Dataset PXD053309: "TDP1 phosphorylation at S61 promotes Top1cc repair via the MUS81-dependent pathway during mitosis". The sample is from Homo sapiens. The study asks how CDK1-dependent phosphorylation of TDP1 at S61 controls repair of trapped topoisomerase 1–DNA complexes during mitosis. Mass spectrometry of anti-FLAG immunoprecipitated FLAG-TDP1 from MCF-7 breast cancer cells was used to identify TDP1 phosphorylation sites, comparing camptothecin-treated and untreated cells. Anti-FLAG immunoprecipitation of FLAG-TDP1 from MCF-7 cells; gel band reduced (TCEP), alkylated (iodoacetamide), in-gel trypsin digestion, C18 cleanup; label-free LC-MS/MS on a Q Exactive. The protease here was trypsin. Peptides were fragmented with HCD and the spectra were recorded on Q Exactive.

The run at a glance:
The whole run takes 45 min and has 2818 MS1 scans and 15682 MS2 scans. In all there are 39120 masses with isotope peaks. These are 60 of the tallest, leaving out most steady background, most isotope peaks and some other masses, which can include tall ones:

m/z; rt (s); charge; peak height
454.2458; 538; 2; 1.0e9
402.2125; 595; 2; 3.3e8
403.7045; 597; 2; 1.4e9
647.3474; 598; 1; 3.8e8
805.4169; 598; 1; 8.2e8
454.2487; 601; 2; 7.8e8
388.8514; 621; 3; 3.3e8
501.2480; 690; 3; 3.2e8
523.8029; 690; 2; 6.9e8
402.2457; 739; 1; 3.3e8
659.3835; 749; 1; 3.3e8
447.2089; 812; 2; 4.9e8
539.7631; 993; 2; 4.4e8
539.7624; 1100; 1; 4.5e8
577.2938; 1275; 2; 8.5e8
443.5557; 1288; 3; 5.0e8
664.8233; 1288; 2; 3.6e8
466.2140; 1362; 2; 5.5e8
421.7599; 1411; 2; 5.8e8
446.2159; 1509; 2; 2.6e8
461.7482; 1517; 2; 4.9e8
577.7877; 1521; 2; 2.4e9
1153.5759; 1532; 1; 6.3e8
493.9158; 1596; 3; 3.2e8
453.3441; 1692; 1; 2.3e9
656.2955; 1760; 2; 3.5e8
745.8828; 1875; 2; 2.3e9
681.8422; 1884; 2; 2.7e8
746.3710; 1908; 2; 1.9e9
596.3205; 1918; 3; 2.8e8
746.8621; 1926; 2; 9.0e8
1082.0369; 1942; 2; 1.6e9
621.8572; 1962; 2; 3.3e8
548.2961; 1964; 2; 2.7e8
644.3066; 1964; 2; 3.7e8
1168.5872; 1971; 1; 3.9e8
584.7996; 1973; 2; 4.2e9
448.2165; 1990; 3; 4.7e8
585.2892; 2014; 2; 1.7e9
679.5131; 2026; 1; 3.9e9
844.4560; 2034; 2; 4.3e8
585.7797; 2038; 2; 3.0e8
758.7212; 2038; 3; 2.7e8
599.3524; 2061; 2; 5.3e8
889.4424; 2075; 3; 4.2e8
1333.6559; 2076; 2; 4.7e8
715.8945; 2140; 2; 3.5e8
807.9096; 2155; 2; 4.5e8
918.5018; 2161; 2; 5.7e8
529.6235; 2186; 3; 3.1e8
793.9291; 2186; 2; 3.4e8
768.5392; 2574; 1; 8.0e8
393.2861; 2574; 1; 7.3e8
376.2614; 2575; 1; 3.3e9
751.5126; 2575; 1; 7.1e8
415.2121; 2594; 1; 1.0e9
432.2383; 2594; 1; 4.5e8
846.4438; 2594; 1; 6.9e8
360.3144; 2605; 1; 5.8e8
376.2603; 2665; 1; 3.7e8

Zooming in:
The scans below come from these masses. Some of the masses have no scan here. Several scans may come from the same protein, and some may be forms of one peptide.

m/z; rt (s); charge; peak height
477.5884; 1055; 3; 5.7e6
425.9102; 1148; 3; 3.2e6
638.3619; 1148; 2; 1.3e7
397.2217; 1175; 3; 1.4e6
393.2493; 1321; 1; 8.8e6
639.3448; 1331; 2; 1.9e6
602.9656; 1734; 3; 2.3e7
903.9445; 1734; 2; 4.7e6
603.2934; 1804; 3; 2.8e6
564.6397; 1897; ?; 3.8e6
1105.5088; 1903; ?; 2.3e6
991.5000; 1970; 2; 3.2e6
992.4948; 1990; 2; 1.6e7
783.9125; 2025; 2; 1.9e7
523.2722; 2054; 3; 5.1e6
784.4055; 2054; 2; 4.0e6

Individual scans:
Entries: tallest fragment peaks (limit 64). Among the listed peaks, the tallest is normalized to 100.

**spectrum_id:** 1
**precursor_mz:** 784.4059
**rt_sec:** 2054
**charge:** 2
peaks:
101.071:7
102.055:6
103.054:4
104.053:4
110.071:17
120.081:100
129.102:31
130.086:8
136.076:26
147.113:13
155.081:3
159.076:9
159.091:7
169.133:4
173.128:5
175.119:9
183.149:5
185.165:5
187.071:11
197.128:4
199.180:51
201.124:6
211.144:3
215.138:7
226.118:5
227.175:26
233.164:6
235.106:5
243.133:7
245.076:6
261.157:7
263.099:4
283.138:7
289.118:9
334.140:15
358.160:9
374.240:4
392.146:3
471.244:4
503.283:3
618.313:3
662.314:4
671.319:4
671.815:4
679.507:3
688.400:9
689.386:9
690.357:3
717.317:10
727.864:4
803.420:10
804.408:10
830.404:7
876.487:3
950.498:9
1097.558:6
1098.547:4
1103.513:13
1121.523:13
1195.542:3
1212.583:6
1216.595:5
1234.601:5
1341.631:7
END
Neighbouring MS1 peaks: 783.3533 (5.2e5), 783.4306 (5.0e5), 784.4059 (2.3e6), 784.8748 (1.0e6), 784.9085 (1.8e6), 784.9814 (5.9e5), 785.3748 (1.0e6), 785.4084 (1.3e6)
Fragment assignments:
y(1)+ +K 147.11
y(2)+ +N 261.16
y(3)+ +L 374.24
y(4)+ +E 503.28
y(6)+ +GK 688.40
y(7)+ +N[Deamidated] 803.42
y(8)+ +F 950.50
y(9)+ +F 1097.56
y(10)+ +D 1212.58
y(11)+ +Q[Deamidated] 1341.63
y(11)++ 671.32
y(12)++ +L 727.86
b(2)+ +LL 227.18
b(4)+ +Q[Deamidated]D 471.24
b(5)+ +F 618.31
y(1)-H2O+ 129.10
y(1)-NH3+ 130.09
y(11)-H2O++ 662.31
a(2)+ 199.18
internal-LQ[Deamidated]-CO 215.14
internal-LQ[Deamidated] 243.13
internal-Q[Deamidated]D 245.08
internal-LQ[Deamidated]D 358.16
internal-Q[Deamidated]DF 392.15
imm(E) 102.06
imm(F) 120.08
y(11)++ M+1 671.82
Call: LLQ[Deamidated]DFFN[Deamidated]GKELNK
How sure: 99%
Other possibilities: none
Source protein: Heat shock cognate 71 kDa protein (HSPA8, P11142) (or a close relative)

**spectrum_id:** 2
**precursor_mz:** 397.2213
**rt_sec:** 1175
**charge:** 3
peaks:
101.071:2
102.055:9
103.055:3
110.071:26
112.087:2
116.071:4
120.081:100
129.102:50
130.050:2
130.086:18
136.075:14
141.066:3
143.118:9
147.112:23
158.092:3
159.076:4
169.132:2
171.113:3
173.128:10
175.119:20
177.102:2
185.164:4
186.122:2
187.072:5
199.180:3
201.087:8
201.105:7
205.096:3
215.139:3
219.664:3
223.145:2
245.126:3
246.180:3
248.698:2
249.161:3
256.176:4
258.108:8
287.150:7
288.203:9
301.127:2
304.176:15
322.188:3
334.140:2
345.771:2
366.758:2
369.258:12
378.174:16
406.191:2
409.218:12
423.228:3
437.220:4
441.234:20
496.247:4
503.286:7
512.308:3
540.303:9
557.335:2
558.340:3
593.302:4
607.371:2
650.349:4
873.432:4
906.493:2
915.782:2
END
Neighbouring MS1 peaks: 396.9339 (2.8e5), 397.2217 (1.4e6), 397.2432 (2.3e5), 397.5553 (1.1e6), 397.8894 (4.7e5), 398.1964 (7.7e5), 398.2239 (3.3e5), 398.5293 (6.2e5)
Fragment assignments:
y(1)+ +K 147.11
y(2)+ +V 246.18
y(5)+ +GQ[Deamidated]A 503.29
y(6)+ +F 650.35
b(2)+ +FR 304.18
b(3)+ +H 441.23
b(4)+ +V 540.30
b(7)+ +FGQ[Deamidated] 873.43
b(7)++ 437.22
y(1)-H2O+ 129.10
y(1)-NH3+ 130.09
b(2)-NH3+ 287.15
b(3)-H2O+ 423.23
a(4)+ 512.31
internal-AV-CO 143.12
internal-GQ[Deamidated]-CO 159.08
internal-AV 171.11
internal-FG-CO 177.10
internal-GQ[Deamidated] 187.07
internal-Q[Deamidated]A 201.09
internal-FG 205.10
internal-GQ[Deamidated]A 258.11
internal-FGQ[Deamidated] 334.14
imm(H) 110.07
imm(R-NH3) 112.09
imm(F) 120.08
Call: FRHVFGQ[Deamidated]AVK
How sure: 98%
Other possibilities: none
Source protein: Coronin-1C (CORO1C, Q9ULV4)

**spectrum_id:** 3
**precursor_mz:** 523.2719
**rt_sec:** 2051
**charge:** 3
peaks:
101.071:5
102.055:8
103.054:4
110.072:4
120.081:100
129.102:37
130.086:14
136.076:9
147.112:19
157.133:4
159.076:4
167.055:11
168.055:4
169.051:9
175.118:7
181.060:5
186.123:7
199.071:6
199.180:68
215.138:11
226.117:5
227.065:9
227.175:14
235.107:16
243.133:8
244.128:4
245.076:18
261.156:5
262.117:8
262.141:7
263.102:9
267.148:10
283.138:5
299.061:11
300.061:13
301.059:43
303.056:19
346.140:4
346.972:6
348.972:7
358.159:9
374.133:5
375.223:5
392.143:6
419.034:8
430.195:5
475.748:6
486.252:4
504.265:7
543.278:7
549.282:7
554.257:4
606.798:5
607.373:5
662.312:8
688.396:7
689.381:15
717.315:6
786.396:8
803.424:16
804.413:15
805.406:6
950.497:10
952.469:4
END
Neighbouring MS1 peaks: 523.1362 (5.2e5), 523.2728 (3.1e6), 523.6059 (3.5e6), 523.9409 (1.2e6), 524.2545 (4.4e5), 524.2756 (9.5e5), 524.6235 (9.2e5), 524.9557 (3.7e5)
Same neutral mass as scan 1, in a different charge state and at about the same time. A modification may sit on another residue here, which would move the fragments between the two sites. The peaks in common include that scan's b(2)+, y(1)+, y(7)+ and y(8)+.
Fragment assignments:
y(1)+ +K 147.11
y(2)+ +N[Deamidated] 262.14
y(3)+ +L 375.22
y(4)+ +E 504.27
y(6)+ +GK 689.38
y(7)+ +N 803.42
y(8)+ +F 950.50
y(8)++ 475.75
y(9)++ +F 549.28
y(10)++ +D 606.80
b(2)+ +LL 227.18
y(1)-H2O+ 129.10
y(1)-NH3+ 130.09
y(2)-H2O+ 244.13
y(4)-H2O+ 486.25
y(7)-NH3+ 786.40
y(11)-H2O++ 662.31
a(2)+ 199.18
internal-GK 186.12
internal-LQ[Deamidated]-CO 215.14
internal-DF-CO 235.11
internal-LQ[Deamidated] 243.13
internal-Q[Deamidated]D 245.08
internal-FN 262.12
internal-DF 263.10
internal-LQ[Deamidated]D 358.16
internal-Q[Deamidated]DF 392.14
imm(E) 102.06
imm(F) 120.08
Call: LLQ[Deamidated]DFFNGKELN[Deamidated]K
How sure: 80%
Other possibilities: LLQDFFNGKELN[Deamidated]K with an M+1 precursor, probability 15%
The extra dalton could be deamidation or an isotope peak.
Source protein: Heat shock cognate 71 kDa protein (HSPA8, P11142) (or a close relative)

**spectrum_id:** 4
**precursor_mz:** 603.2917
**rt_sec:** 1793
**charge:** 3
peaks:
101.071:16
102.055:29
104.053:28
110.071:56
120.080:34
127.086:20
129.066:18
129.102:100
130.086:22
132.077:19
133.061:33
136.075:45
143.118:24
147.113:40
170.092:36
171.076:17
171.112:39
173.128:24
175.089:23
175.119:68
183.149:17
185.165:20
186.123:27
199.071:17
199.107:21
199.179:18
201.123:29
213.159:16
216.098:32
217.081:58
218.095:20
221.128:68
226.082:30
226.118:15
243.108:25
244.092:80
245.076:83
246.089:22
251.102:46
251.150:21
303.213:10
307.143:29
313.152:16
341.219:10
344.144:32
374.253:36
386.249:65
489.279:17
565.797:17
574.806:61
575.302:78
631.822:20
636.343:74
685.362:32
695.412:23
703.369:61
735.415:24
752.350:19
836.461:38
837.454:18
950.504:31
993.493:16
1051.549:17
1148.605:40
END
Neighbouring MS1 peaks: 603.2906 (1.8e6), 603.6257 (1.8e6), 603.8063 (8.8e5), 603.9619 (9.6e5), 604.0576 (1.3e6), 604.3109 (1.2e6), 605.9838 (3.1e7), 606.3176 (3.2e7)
Fragment assignments:
y(1)+ +R 175.12
y(2)+ +K 303.21
y(3)+ +A 374.25
y(4)+ +D 489.28
y(5)+ +F 636.34
y(6)+ +V 735.42
y(7)+ +T 836.46
y(8)+ +N 950.50
y(9)+ +T 1051.55
y(10)+ +P 1148.61
y(10)++ 574.81
y(11)++ +N 631.82
b(2)+ +N[Deamidated]Q[Deamidated] 245.08
b(3)+ +V 344.14
y(10)-H2O++ 565.80
a(2)+ 217.08
internal-NPT 313.15
imm(M) 104.05
imm(F) 120.08
y(10)++ M+1 575.30
Call: N[Deamidated]Q[Deamidated]VAMNPTNTVFDAKR
How sure: 95%
Other possibilities: none
Source protein: Heat shock cognate 71 kDa protein (HSPA8, P11142)

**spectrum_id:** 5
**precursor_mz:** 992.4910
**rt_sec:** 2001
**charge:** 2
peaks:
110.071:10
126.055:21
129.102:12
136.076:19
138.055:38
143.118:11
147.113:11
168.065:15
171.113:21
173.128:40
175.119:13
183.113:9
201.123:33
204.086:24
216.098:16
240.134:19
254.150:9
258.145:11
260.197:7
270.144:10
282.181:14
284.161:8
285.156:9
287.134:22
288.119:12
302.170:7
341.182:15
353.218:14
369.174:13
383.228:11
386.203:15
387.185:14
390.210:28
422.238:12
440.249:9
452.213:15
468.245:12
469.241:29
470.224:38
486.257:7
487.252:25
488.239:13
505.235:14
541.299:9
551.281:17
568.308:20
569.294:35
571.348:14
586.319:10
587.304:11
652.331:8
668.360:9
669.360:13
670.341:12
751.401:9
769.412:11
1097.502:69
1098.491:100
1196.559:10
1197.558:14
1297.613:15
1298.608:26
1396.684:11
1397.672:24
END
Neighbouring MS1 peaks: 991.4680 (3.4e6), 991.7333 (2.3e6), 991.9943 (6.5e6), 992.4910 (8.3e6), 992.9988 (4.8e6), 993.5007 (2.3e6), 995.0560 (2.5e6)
Fragment assignments:
y(1)+ +R 175.12
y(3)+ +SQ 390.21
y(4)+ +D 505.24
y(9)+ 1098.49
y(10)+ +V 1197.56
y(11)+ +T 1298.61
y(12)+ +V 1397.67
b(2)+ +TV 201.12
b(3)+ +T 302.17
b(5)+ +NA 487.25
b(6)+ +V 586.32
b(2)-H2O+ 183.11
b(3)-H2O+ 284.16
b(5)-H2O+ 469.24
b(5)-NH3+ 470.22
b(6)-H2O+ 568.31
b(6)-NH3+ 569.29
b(7)-NH3+ 668.36
b(8)-NH3+ 769.41
a(2)+ 173.13
internal-AV-CO 143.12
internal-AV 171.11
internal-TN 216.10
internal-NAV 285.16
internal-TNA 287.13
internal-VTNA 386.20
imm(Y) 136.08
b(7)-NH3+ M+1 669.36
Call: TVTNAVVTVPAYFN[Deamidated]DSQR with an M+1 precursor
How sure: 60%
Other possibilities: TVTN[Deamidated]AVVTVPAYFN[Deamidated]DSQR, probability 20%
The extra dalton could be deamidation or an isotope peak.
Source protein: Heat shock cognate 71 kDa protein (HSPA8, P11142)

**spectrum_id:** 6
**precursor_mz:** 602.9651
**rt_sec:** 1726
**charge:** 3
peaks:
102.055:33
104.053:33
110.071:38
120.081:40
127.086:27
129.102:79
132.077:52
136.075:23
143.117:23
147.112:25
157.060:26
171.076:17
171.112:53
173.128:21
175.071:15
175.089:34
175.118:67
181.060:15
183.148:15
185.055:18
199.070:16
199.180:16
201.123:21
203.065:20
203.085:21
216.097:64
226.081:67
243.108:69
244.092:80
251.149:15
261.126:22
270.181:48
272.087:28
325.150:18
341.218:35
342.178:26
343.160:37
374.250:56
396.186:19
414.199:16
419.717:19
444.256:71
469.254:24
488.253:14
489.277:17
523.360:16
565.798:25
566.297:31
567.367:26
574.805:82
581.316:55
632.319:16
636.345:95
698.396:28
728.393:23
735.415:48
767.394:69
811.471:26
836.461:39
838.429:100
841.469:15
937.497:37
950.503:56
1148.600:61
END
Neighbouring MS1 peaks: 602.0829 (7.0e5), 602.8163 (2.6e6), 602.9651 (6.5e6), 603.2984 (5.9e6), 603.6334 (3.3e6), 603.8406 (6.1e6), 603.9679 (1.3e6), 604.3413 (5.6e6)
Relative to scan 4, this peptide measures about 0.98 Da lighter. Recurring here: that scan's y(3)+, y(4)+, y(5)+, y(6)+, y(7)+, y(8)+, y(10)+ and y(10)++.
Fragment assignments:
y(1)+ +R 175.12
y(3)+ +AK 374.25
y(4)+ +D 489.28
y(5)+ +F 636.35
y(6)+ +V 735.42
y(7)+ +T 836.46
y(8)+ +N 950.50
y(10)+ +PT 1148.60
y(10)++ 574.81
y(11)++ +N[Deamidated] 632.32
b(2)+ +NQ 243.11
b(3)+ +V 342.18
y(10)-H2O++ 565.80
y(10)-NH3++ 566.30
b(2)-NH3+ 226.08
b(3)-NH3+ 325.15
b(4)-NH3+ 396.19
internal-PTNT 414.20
imm(M) 104.05
imm(F) 120.08
Call: NQVAMN[Deamidated]PTNTVFDAKR
How sure: 90%
Other possibilities: none
Source protein: Heat shock cognate 71 kDa protein (HSPA8, P11142)

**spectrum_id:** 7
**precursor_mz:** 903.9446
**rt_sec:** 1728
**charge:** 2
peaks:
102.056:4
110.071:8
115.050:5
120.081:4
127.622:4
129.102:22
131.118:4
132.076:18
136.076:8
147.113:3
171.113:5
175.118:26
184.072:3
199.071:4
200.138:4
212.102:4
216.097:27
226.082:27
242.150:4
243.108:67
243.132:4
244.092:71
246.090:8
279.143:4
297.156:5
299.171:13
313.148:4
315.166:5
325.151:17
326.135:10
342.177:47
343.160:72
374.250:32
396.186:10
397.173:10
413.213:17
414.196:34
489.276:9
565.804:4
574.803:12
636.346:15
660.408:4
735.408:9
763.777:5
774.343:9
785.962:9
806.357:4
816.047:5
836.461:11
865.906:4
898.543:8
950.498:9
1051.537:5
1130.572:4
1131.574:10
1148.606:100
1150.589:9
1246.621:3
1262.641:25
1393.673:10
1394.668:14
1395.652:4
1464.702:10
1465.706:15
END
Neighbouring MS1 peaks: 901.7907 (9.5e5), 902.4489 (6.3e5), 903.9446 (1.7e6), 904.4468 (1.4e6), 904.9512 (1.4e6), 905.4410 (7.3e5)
Fragment assignments:
y(1)+ +R 175.12
y(3)+ +AK 374.25
y(4)+ +D 489.28
y(5)+ +F 636.35
y(6)+ +V 735.41
y(7)+ +T 836.46
y(8)+ +N 950.50
y(9)+ +T 1051.54
y(10)+ +P 1148.61
y(10)++ 574.80
y(11)+ +N 1262.64
y(12)+ +M 1393.67
y(13)+ +A 1464.70
b(2)+ +NQ[Deamidated] 244.09
b(3)+ +V 343.16
b(4)+ +A 414.20
y(10)-NH3+ 1131.57
y(10)-H2O++ 565.80
b(2)-H2O+ 226.08
b(3)-H2O+ 325.15
b(3)-NH3+ 326.14
b(4)-H2O+ 396.19
b(4)-NH3+ 397.17
a(2)+ 216.10
a(3)+ 315.17
internal-VA 171.11
internal-AK 200.14
internal-NP 212.10
internal-MN 246.09
internal-NPT 313.15
imm(F) 120.08
y(12)+ M+1 1394.67
y(13)+ M+1 1465.71
Call: NQ[Deamidated]VAMNPTNTVFDAKR
How sure: 35%
Other possibilities: NQVAMN[Deamidated]PTNTVFDAKR, probability 25%; NQVAMNPTNTVFDAKR with an M+1 precursor, probability 5%; N[Deamidated]QVAMNPTNTVFDAKR, probability 5%
Source protein: Heat shock cognate 71 kDa protein (HSPA8, P11142), if the peptide is right

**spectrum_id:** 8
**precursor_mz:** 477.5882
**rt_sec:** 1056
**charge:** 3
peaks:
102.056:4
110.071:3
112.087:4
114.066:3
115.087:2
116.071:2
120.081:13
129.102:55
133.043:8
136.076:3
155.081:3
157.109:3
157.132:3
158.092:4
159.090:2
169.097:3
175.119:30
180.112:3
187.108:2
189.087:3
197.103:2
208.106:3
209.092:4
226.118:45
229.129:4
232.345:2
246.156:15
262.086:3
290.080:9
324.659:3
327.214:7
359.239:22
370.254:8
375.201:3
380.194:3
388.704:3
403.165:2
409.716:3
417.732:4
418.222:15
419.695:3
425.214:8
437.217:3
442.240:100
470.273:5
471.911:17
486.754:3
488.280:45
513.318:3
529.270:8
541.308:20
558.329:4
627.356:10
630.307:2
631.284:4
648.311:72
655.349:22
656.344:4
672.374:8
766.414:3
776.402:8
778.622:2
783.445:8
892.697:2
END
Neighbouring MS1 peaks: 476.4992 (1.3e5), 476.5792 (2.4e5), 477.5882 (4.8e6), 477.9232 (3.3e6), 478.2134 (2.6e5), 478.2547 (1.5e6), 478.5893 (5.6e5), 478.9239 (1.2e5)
Fragment assignments:
y(1)+ +R 175.12
y(2)+ +A 246.16
y(3)+ +I 359.24
y(4)+ +E 488.28
y(5)+ +C[Carbamidomethyl] 648.31
y(5)++ 324.66
y(6)+ +K 776.40
y(6)++ 388.70
b(3)+ +RGL 327.21
b(4)+ +D 442.24
b(5)+ +V 541.31
b(6)+ +N 655.35
b(7)+ +K 783.45
y(1)-H2O+ 157.11
y(1)-NH3+ 158.09
y(2)-NH3+ 229.13
y(4)-H2O+ 470.27
y(5)-H2O+ 630.31
y(5)-NH3+ 631.28
y(6)-NH3++ 380.19
y(7)-NH3++ 437.22
y(8)-NH3++ 486.75
b(2)-NH3+ 197.10
b(4)-NH3+ 425.21
b(7)-NH3+ 766.41
a(6)+ 627.36
precursor-NH3+++ 471.91
internal-C[Carbamidomethyl]E-CO 262.09
internal-C[Carbamidomethyl]E 290.08
internal-C[Carbamidomethyl]EI 403.17
imm(E) 102.06
imm(R-NH3) 112.09
imm(C(cam)) 133.04
Call: RGLDVNKC[Carbamidomethyl]EIAR
How sure: 99%
Other possibilities: none
Source protein: Coronin-1C (CORO1C, Q9ULV4)

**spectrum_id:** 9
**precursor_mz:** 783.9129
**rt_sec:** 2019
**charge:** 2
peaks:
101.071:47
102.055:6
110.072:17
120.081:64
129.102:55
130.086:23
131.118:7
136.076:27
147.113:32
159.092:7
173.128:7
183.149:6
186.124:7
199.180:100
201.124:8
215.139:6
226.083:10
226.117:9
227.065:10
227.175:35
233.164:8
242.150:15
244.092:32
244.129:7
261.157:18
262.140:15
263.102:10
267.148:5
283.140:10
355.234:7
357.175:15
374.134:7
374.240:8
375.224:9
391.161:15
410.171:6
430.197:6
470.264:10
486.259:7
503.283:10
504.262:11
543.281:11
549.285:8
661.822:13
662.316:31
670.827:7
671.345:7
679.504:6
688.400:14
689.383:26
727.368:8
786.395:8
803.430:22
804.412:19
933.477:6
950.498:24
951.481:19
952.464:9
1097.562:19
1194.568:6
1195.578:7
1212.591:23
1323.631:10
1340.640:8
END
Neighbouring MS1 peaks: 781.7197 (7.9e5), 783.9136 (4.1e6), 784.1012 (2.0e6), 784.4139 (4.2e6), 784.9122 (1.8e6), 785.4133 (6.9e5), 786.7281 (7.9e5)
Relative to scan 1, the neutral mass is about 0.99 Da lighter. The peaks in common include scan 1's b(2)+, y(1)+, y(7)+, y(8)+, y(9)+ and y(10)+. Shifted by that mass, divided by the ion's charge: scan 1's b(4)+ to 470.26, y(11)+ to 1340.64, y(11)++ to 670.83, y(12)++ to 727.37.
Fragment assignments:
y(1)+ +K 147.11
y(2)+ +N[Deamidated] 262.14
y(3)+ +L 375.22
y(4)+ +E 504.26
y(6)+ +GK 689.38
y(7)+ +N 803.43
y(8)+ +F 950.50
y(9)+ +F 1097.56
y(9)++ 549.29
y(10)+ +D 1212.59
y(11)+ +Q 1340.64
y(11)++ 670.83
y(12)++ +L 727.37
b(2)+ +LL 227.18
b(3)+ +Q 355.23
b(4)+ +D 470.26
y(1)-H2O+ 129.10
y(1)-NH3+ 130.09
y(2)-H2O+ 244.13
y(4)-H2O+ 486.26
y(7)-NH3+ 786.40
y(10)-H2O+ 1194.57
y(11)-NH3+ 1323.63
y(11)-H2O++ 661.82
y(11)-NH3++ 662.32
a(2)+ 199.18
internal-GK 186.12
internal-LQ 242.15
internal-QD 244.09
internal-DF 263.10
internal-LQD 357.18
internal-QDF 391.16
internal-DFF 410.17
imm(Q) 101.07
imm(E) 102.06
imm(F) 120.08
y(10)-H2O+ M+1 1195.58
Call: LLQDFFNGKELN[Deamidated]K
How sure: 60%
Other possibilities: LLQDFFN[Deamidated]GKELNK, probability 35%
The peaks do not settle the modification site.
Source protein: Heat shock cognate 71 kDa protein (HSPA8, P11142) (or a close relative)

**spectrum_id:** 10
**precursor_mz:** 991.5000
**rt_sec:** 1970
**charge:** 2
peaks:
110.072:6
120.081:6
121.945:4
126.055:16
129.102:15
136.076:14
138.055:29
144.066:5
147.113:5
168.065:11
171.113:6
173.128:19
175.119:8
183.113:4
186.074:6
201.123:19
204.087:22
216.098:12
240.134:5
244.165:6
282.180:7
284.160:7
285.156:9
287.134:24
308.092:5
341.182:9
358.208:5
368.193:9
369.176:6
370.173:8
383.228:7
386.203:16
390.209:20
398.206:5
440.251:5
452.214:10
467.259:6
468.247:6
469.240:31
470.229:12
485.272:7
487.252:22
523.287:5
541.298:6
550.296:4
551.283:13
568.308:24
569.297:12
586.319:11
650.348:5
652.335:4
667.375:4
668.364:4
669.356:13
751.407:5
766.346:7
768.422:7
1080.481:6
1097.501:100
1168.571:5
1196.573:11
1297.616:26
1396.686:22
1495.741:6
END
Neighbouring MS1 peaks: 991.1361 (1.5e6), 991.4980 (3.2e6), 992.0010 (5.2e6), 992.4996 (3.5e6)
Fragment assignments:
y(1)+ +R 175.12
y(3)+ +SQ 390.21
y(6)+ +FND 766.35
y(9)+ +PAY 1097.50
y(10)+ +V 1196.57
y(11)+ +T 1297.62
y(12)+ +V 1396.69
y(13)+ +V 1495.74
b(2)+ +TV 201.12
b(5)+ +TNA 487.25
b(6)+ +V 586.32
y(9)-NH3+ 1080.48
b(2)-H2O+ 183.11
b(3)-H2O+ 284.16
b(4)-H2O+ 398.21
b(5)-H2O+ 469.24
b(5)-NH3+ 470.23
b(6)-H2O+ 568.31
b(6)-NH3+ 569.30
b(7)-H2O+ 667.38
b(7)-NH3+ 668.36
b(8)-H2O+ 768.42
a(2)+ 173.13
internal-AV 171.11
internal-TN 216.10
internal-NAV 285.16
internal-TNA 287.13
internal-VTNA 386.20
imm(F) 120.08
imm(Y) 136.08
Call: TVTNAVVTVPAYFNDSQR
How sure: 99%
Other possibilities: none
Source protein: Heat shock cognate 71 kDa protein (HSPA8, P11142)

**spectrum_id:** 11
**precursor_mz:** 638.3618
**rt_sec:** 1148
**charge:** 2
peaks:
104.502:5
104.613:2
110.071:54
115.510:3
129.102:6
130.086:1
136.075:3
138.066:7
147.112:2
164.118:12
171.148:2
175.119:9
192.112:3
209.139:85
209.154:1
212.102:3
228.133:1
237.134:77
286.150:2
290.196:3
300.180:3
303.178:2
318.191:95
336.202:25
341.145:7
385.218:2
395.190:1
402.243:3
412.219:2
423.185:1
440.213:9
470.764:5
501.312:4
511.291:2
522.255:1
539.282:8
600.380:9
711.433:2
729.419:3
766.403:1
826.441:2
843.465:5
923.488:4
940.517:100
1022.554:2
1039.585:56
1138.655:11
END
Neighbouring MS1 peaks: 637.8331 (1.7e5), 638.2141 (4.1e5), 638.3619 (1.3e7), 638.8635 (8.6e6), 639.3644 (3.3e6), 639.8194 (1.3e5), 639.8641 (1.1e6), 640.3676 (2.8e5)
Fragment assignments:
y(1)+ +R 175.12
y(2)+ +Q 303.18
y(3)+ +V 402.24
y(4)+ +V 501.31
y(5)+ +V 600.38
y(6)+ +E 729.42
y(7)+ +N 843.47
y(8)+ +P 940.52
y(8)++ 470.76
y(9)+ +V 1039.59
y(10)+ +V 1138.66
b(2)+ +HV 237.13
b(3)+ +V 336.20
y(2)-NH3+ 286.15
y(3)-NH3+ 385.22
y(7)-NH3+ 826.44
y(8)-NH3+ 923.49
y(9)-NH3+ 1022.55
y(9)-H2O++ 511.29
b(3)-H2O+ 318.19
a(2)+ 209.14
internal-PN 212.10
internal-VQ 228.13
internal-PNE 341.15
internal-VPNE 440.21
internal-PNEVV 539.28
imm(H) 110.07
Call: HVVPNEVVVQR
How sure: 99%
Other possibilities: none
Source protein: Gelsolin (GSN, P06396)

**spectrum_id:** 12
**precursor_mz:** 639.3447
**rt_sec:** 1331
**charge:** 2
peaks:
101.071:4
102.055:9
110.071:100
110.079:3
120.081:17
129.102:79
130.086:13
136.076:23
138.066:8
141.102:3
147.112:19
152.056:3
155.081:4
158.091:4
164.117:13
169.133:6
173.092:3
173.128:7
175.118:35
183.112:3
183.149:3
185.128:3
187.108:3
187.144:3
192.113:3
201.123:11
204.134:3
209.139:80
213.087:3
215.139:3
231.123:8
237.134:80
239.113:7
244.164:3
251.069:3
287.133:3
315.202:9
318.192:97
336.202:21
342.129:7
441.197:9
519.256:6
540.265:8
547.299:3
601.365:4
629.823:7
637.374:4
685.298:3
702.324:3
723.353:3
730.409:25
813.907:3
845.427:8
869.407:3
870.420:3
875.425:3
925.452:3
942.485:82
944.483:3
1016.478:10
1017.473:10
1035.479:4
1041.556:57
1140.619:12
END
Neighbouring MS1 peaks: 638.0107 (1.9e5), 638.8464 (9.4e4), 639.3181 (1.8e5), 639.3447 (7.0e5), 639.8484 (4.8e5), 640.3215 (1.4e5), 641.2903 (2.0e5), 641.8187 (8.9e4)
Against scan 11, the neutral mass is about 1.97 Da heavier. Recurring here: that scan's b(2)+, b(3)+ and y(1)+. Shifted by that mass: scan 11's y(7)+ to 845.43, y(8)+ to 942.49, y(9)+ to 1041.56, y(10)+ to 1140.62.
Fragment assignments:
y(1)+ +R 175.12
y(5)+ 601.37
y(6)+ +E 730.41
y(7)+ +N[Deamidated] 845.43
y(8)+ +P 942.49
y(9)+ +V 1041.56
y(10)+ +V 1140.62
b(2)+ +HV 237.13
b(3)+ +V 336.20
y(1)-NH3+ 158.09
y(2)-NH3+ 287.13
y(8)-NH3+ 925.45
b(3)-H2O+ 318.19
a(2)+ 209.14
internal-PN[Deamidated] 213.09
internal-PN[Deamidated]E 342.13
internal-VPN[Deamidated]E 441.20
internal-PN[Deamidated]EVV 540.27
imm(E) 102.06
imm(H) 110.07
Call: HVVPN[Deamidated]EVVVQ[Deamidated]R
How sure: 98%
Other possibilities: none
Source protein: Gelsolin (GSN, P06396)

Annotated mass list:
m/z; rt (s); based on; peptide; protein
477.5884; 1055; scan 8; RGLDVNKC[Carbamidomethyl]EIAR; CORO1C
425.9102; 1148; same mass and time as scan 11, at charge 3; HVVPNEVVVQR; GSN
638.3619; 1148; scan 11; HVVPNEVVVQR; GSN
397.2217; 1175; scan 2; FRHVFGQ[Deamidated]AVK; CORO1C
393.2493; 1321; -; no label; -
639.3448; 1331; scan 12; HVVPN[Deamidated]EVVVQ[Deamidated]R; GSN
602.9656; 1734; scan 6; NQVAMN[Deamidated]PTNTVFDAKR; HSPA8
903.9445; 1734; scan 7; NQ[Deamidated]VAMNPTNTVFDAKR (only a guess); HSPA8, if the peptide is right
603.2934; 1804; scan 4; N[Deamidated]Q[Deamidated]VAMNPTNTVFDAKR; HSPA8
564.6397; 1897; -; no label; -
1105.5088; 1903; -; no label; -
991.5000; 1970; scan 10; TVTNAVVTVPAYFNDSQR; HSPA8
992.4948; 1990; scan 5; TVTNAVVTVPAYFN[Deamidated]DSQR with an M+1 precursor (uncertain); HSPA8
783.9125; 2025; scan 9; LLQDFFNGKELN[Deamidated]K (site uncertain); HSPA8 (or a close relative)
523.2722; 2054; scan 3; LLQ[Deamidated]DFFNGKELN[Deamidated]K (uncertain); HSPA8 (or a close relative)
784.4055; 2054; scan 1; LLQ[Deamidated]DFFN[Deamidated]GKELNK; HSPA8 (or a close relative)

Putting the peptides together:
- Scans 1, 3, 4, 5, 6, 9 and 10: 3 peptides of Heat shock cognate 71 kDa protein (HSPA8, P11142). These scans cover residues 57-72, 138-155 and 349-361 of its 646 residues. 1 of the peptides could also come from a close relative. Scan 7 may belong here too.
- Scans 2 and 8: 2 peptides of Coronin-1C (CORO1C, Q9ULV4). These scans cover residues 10-19 and 323-334 of its 474 residues.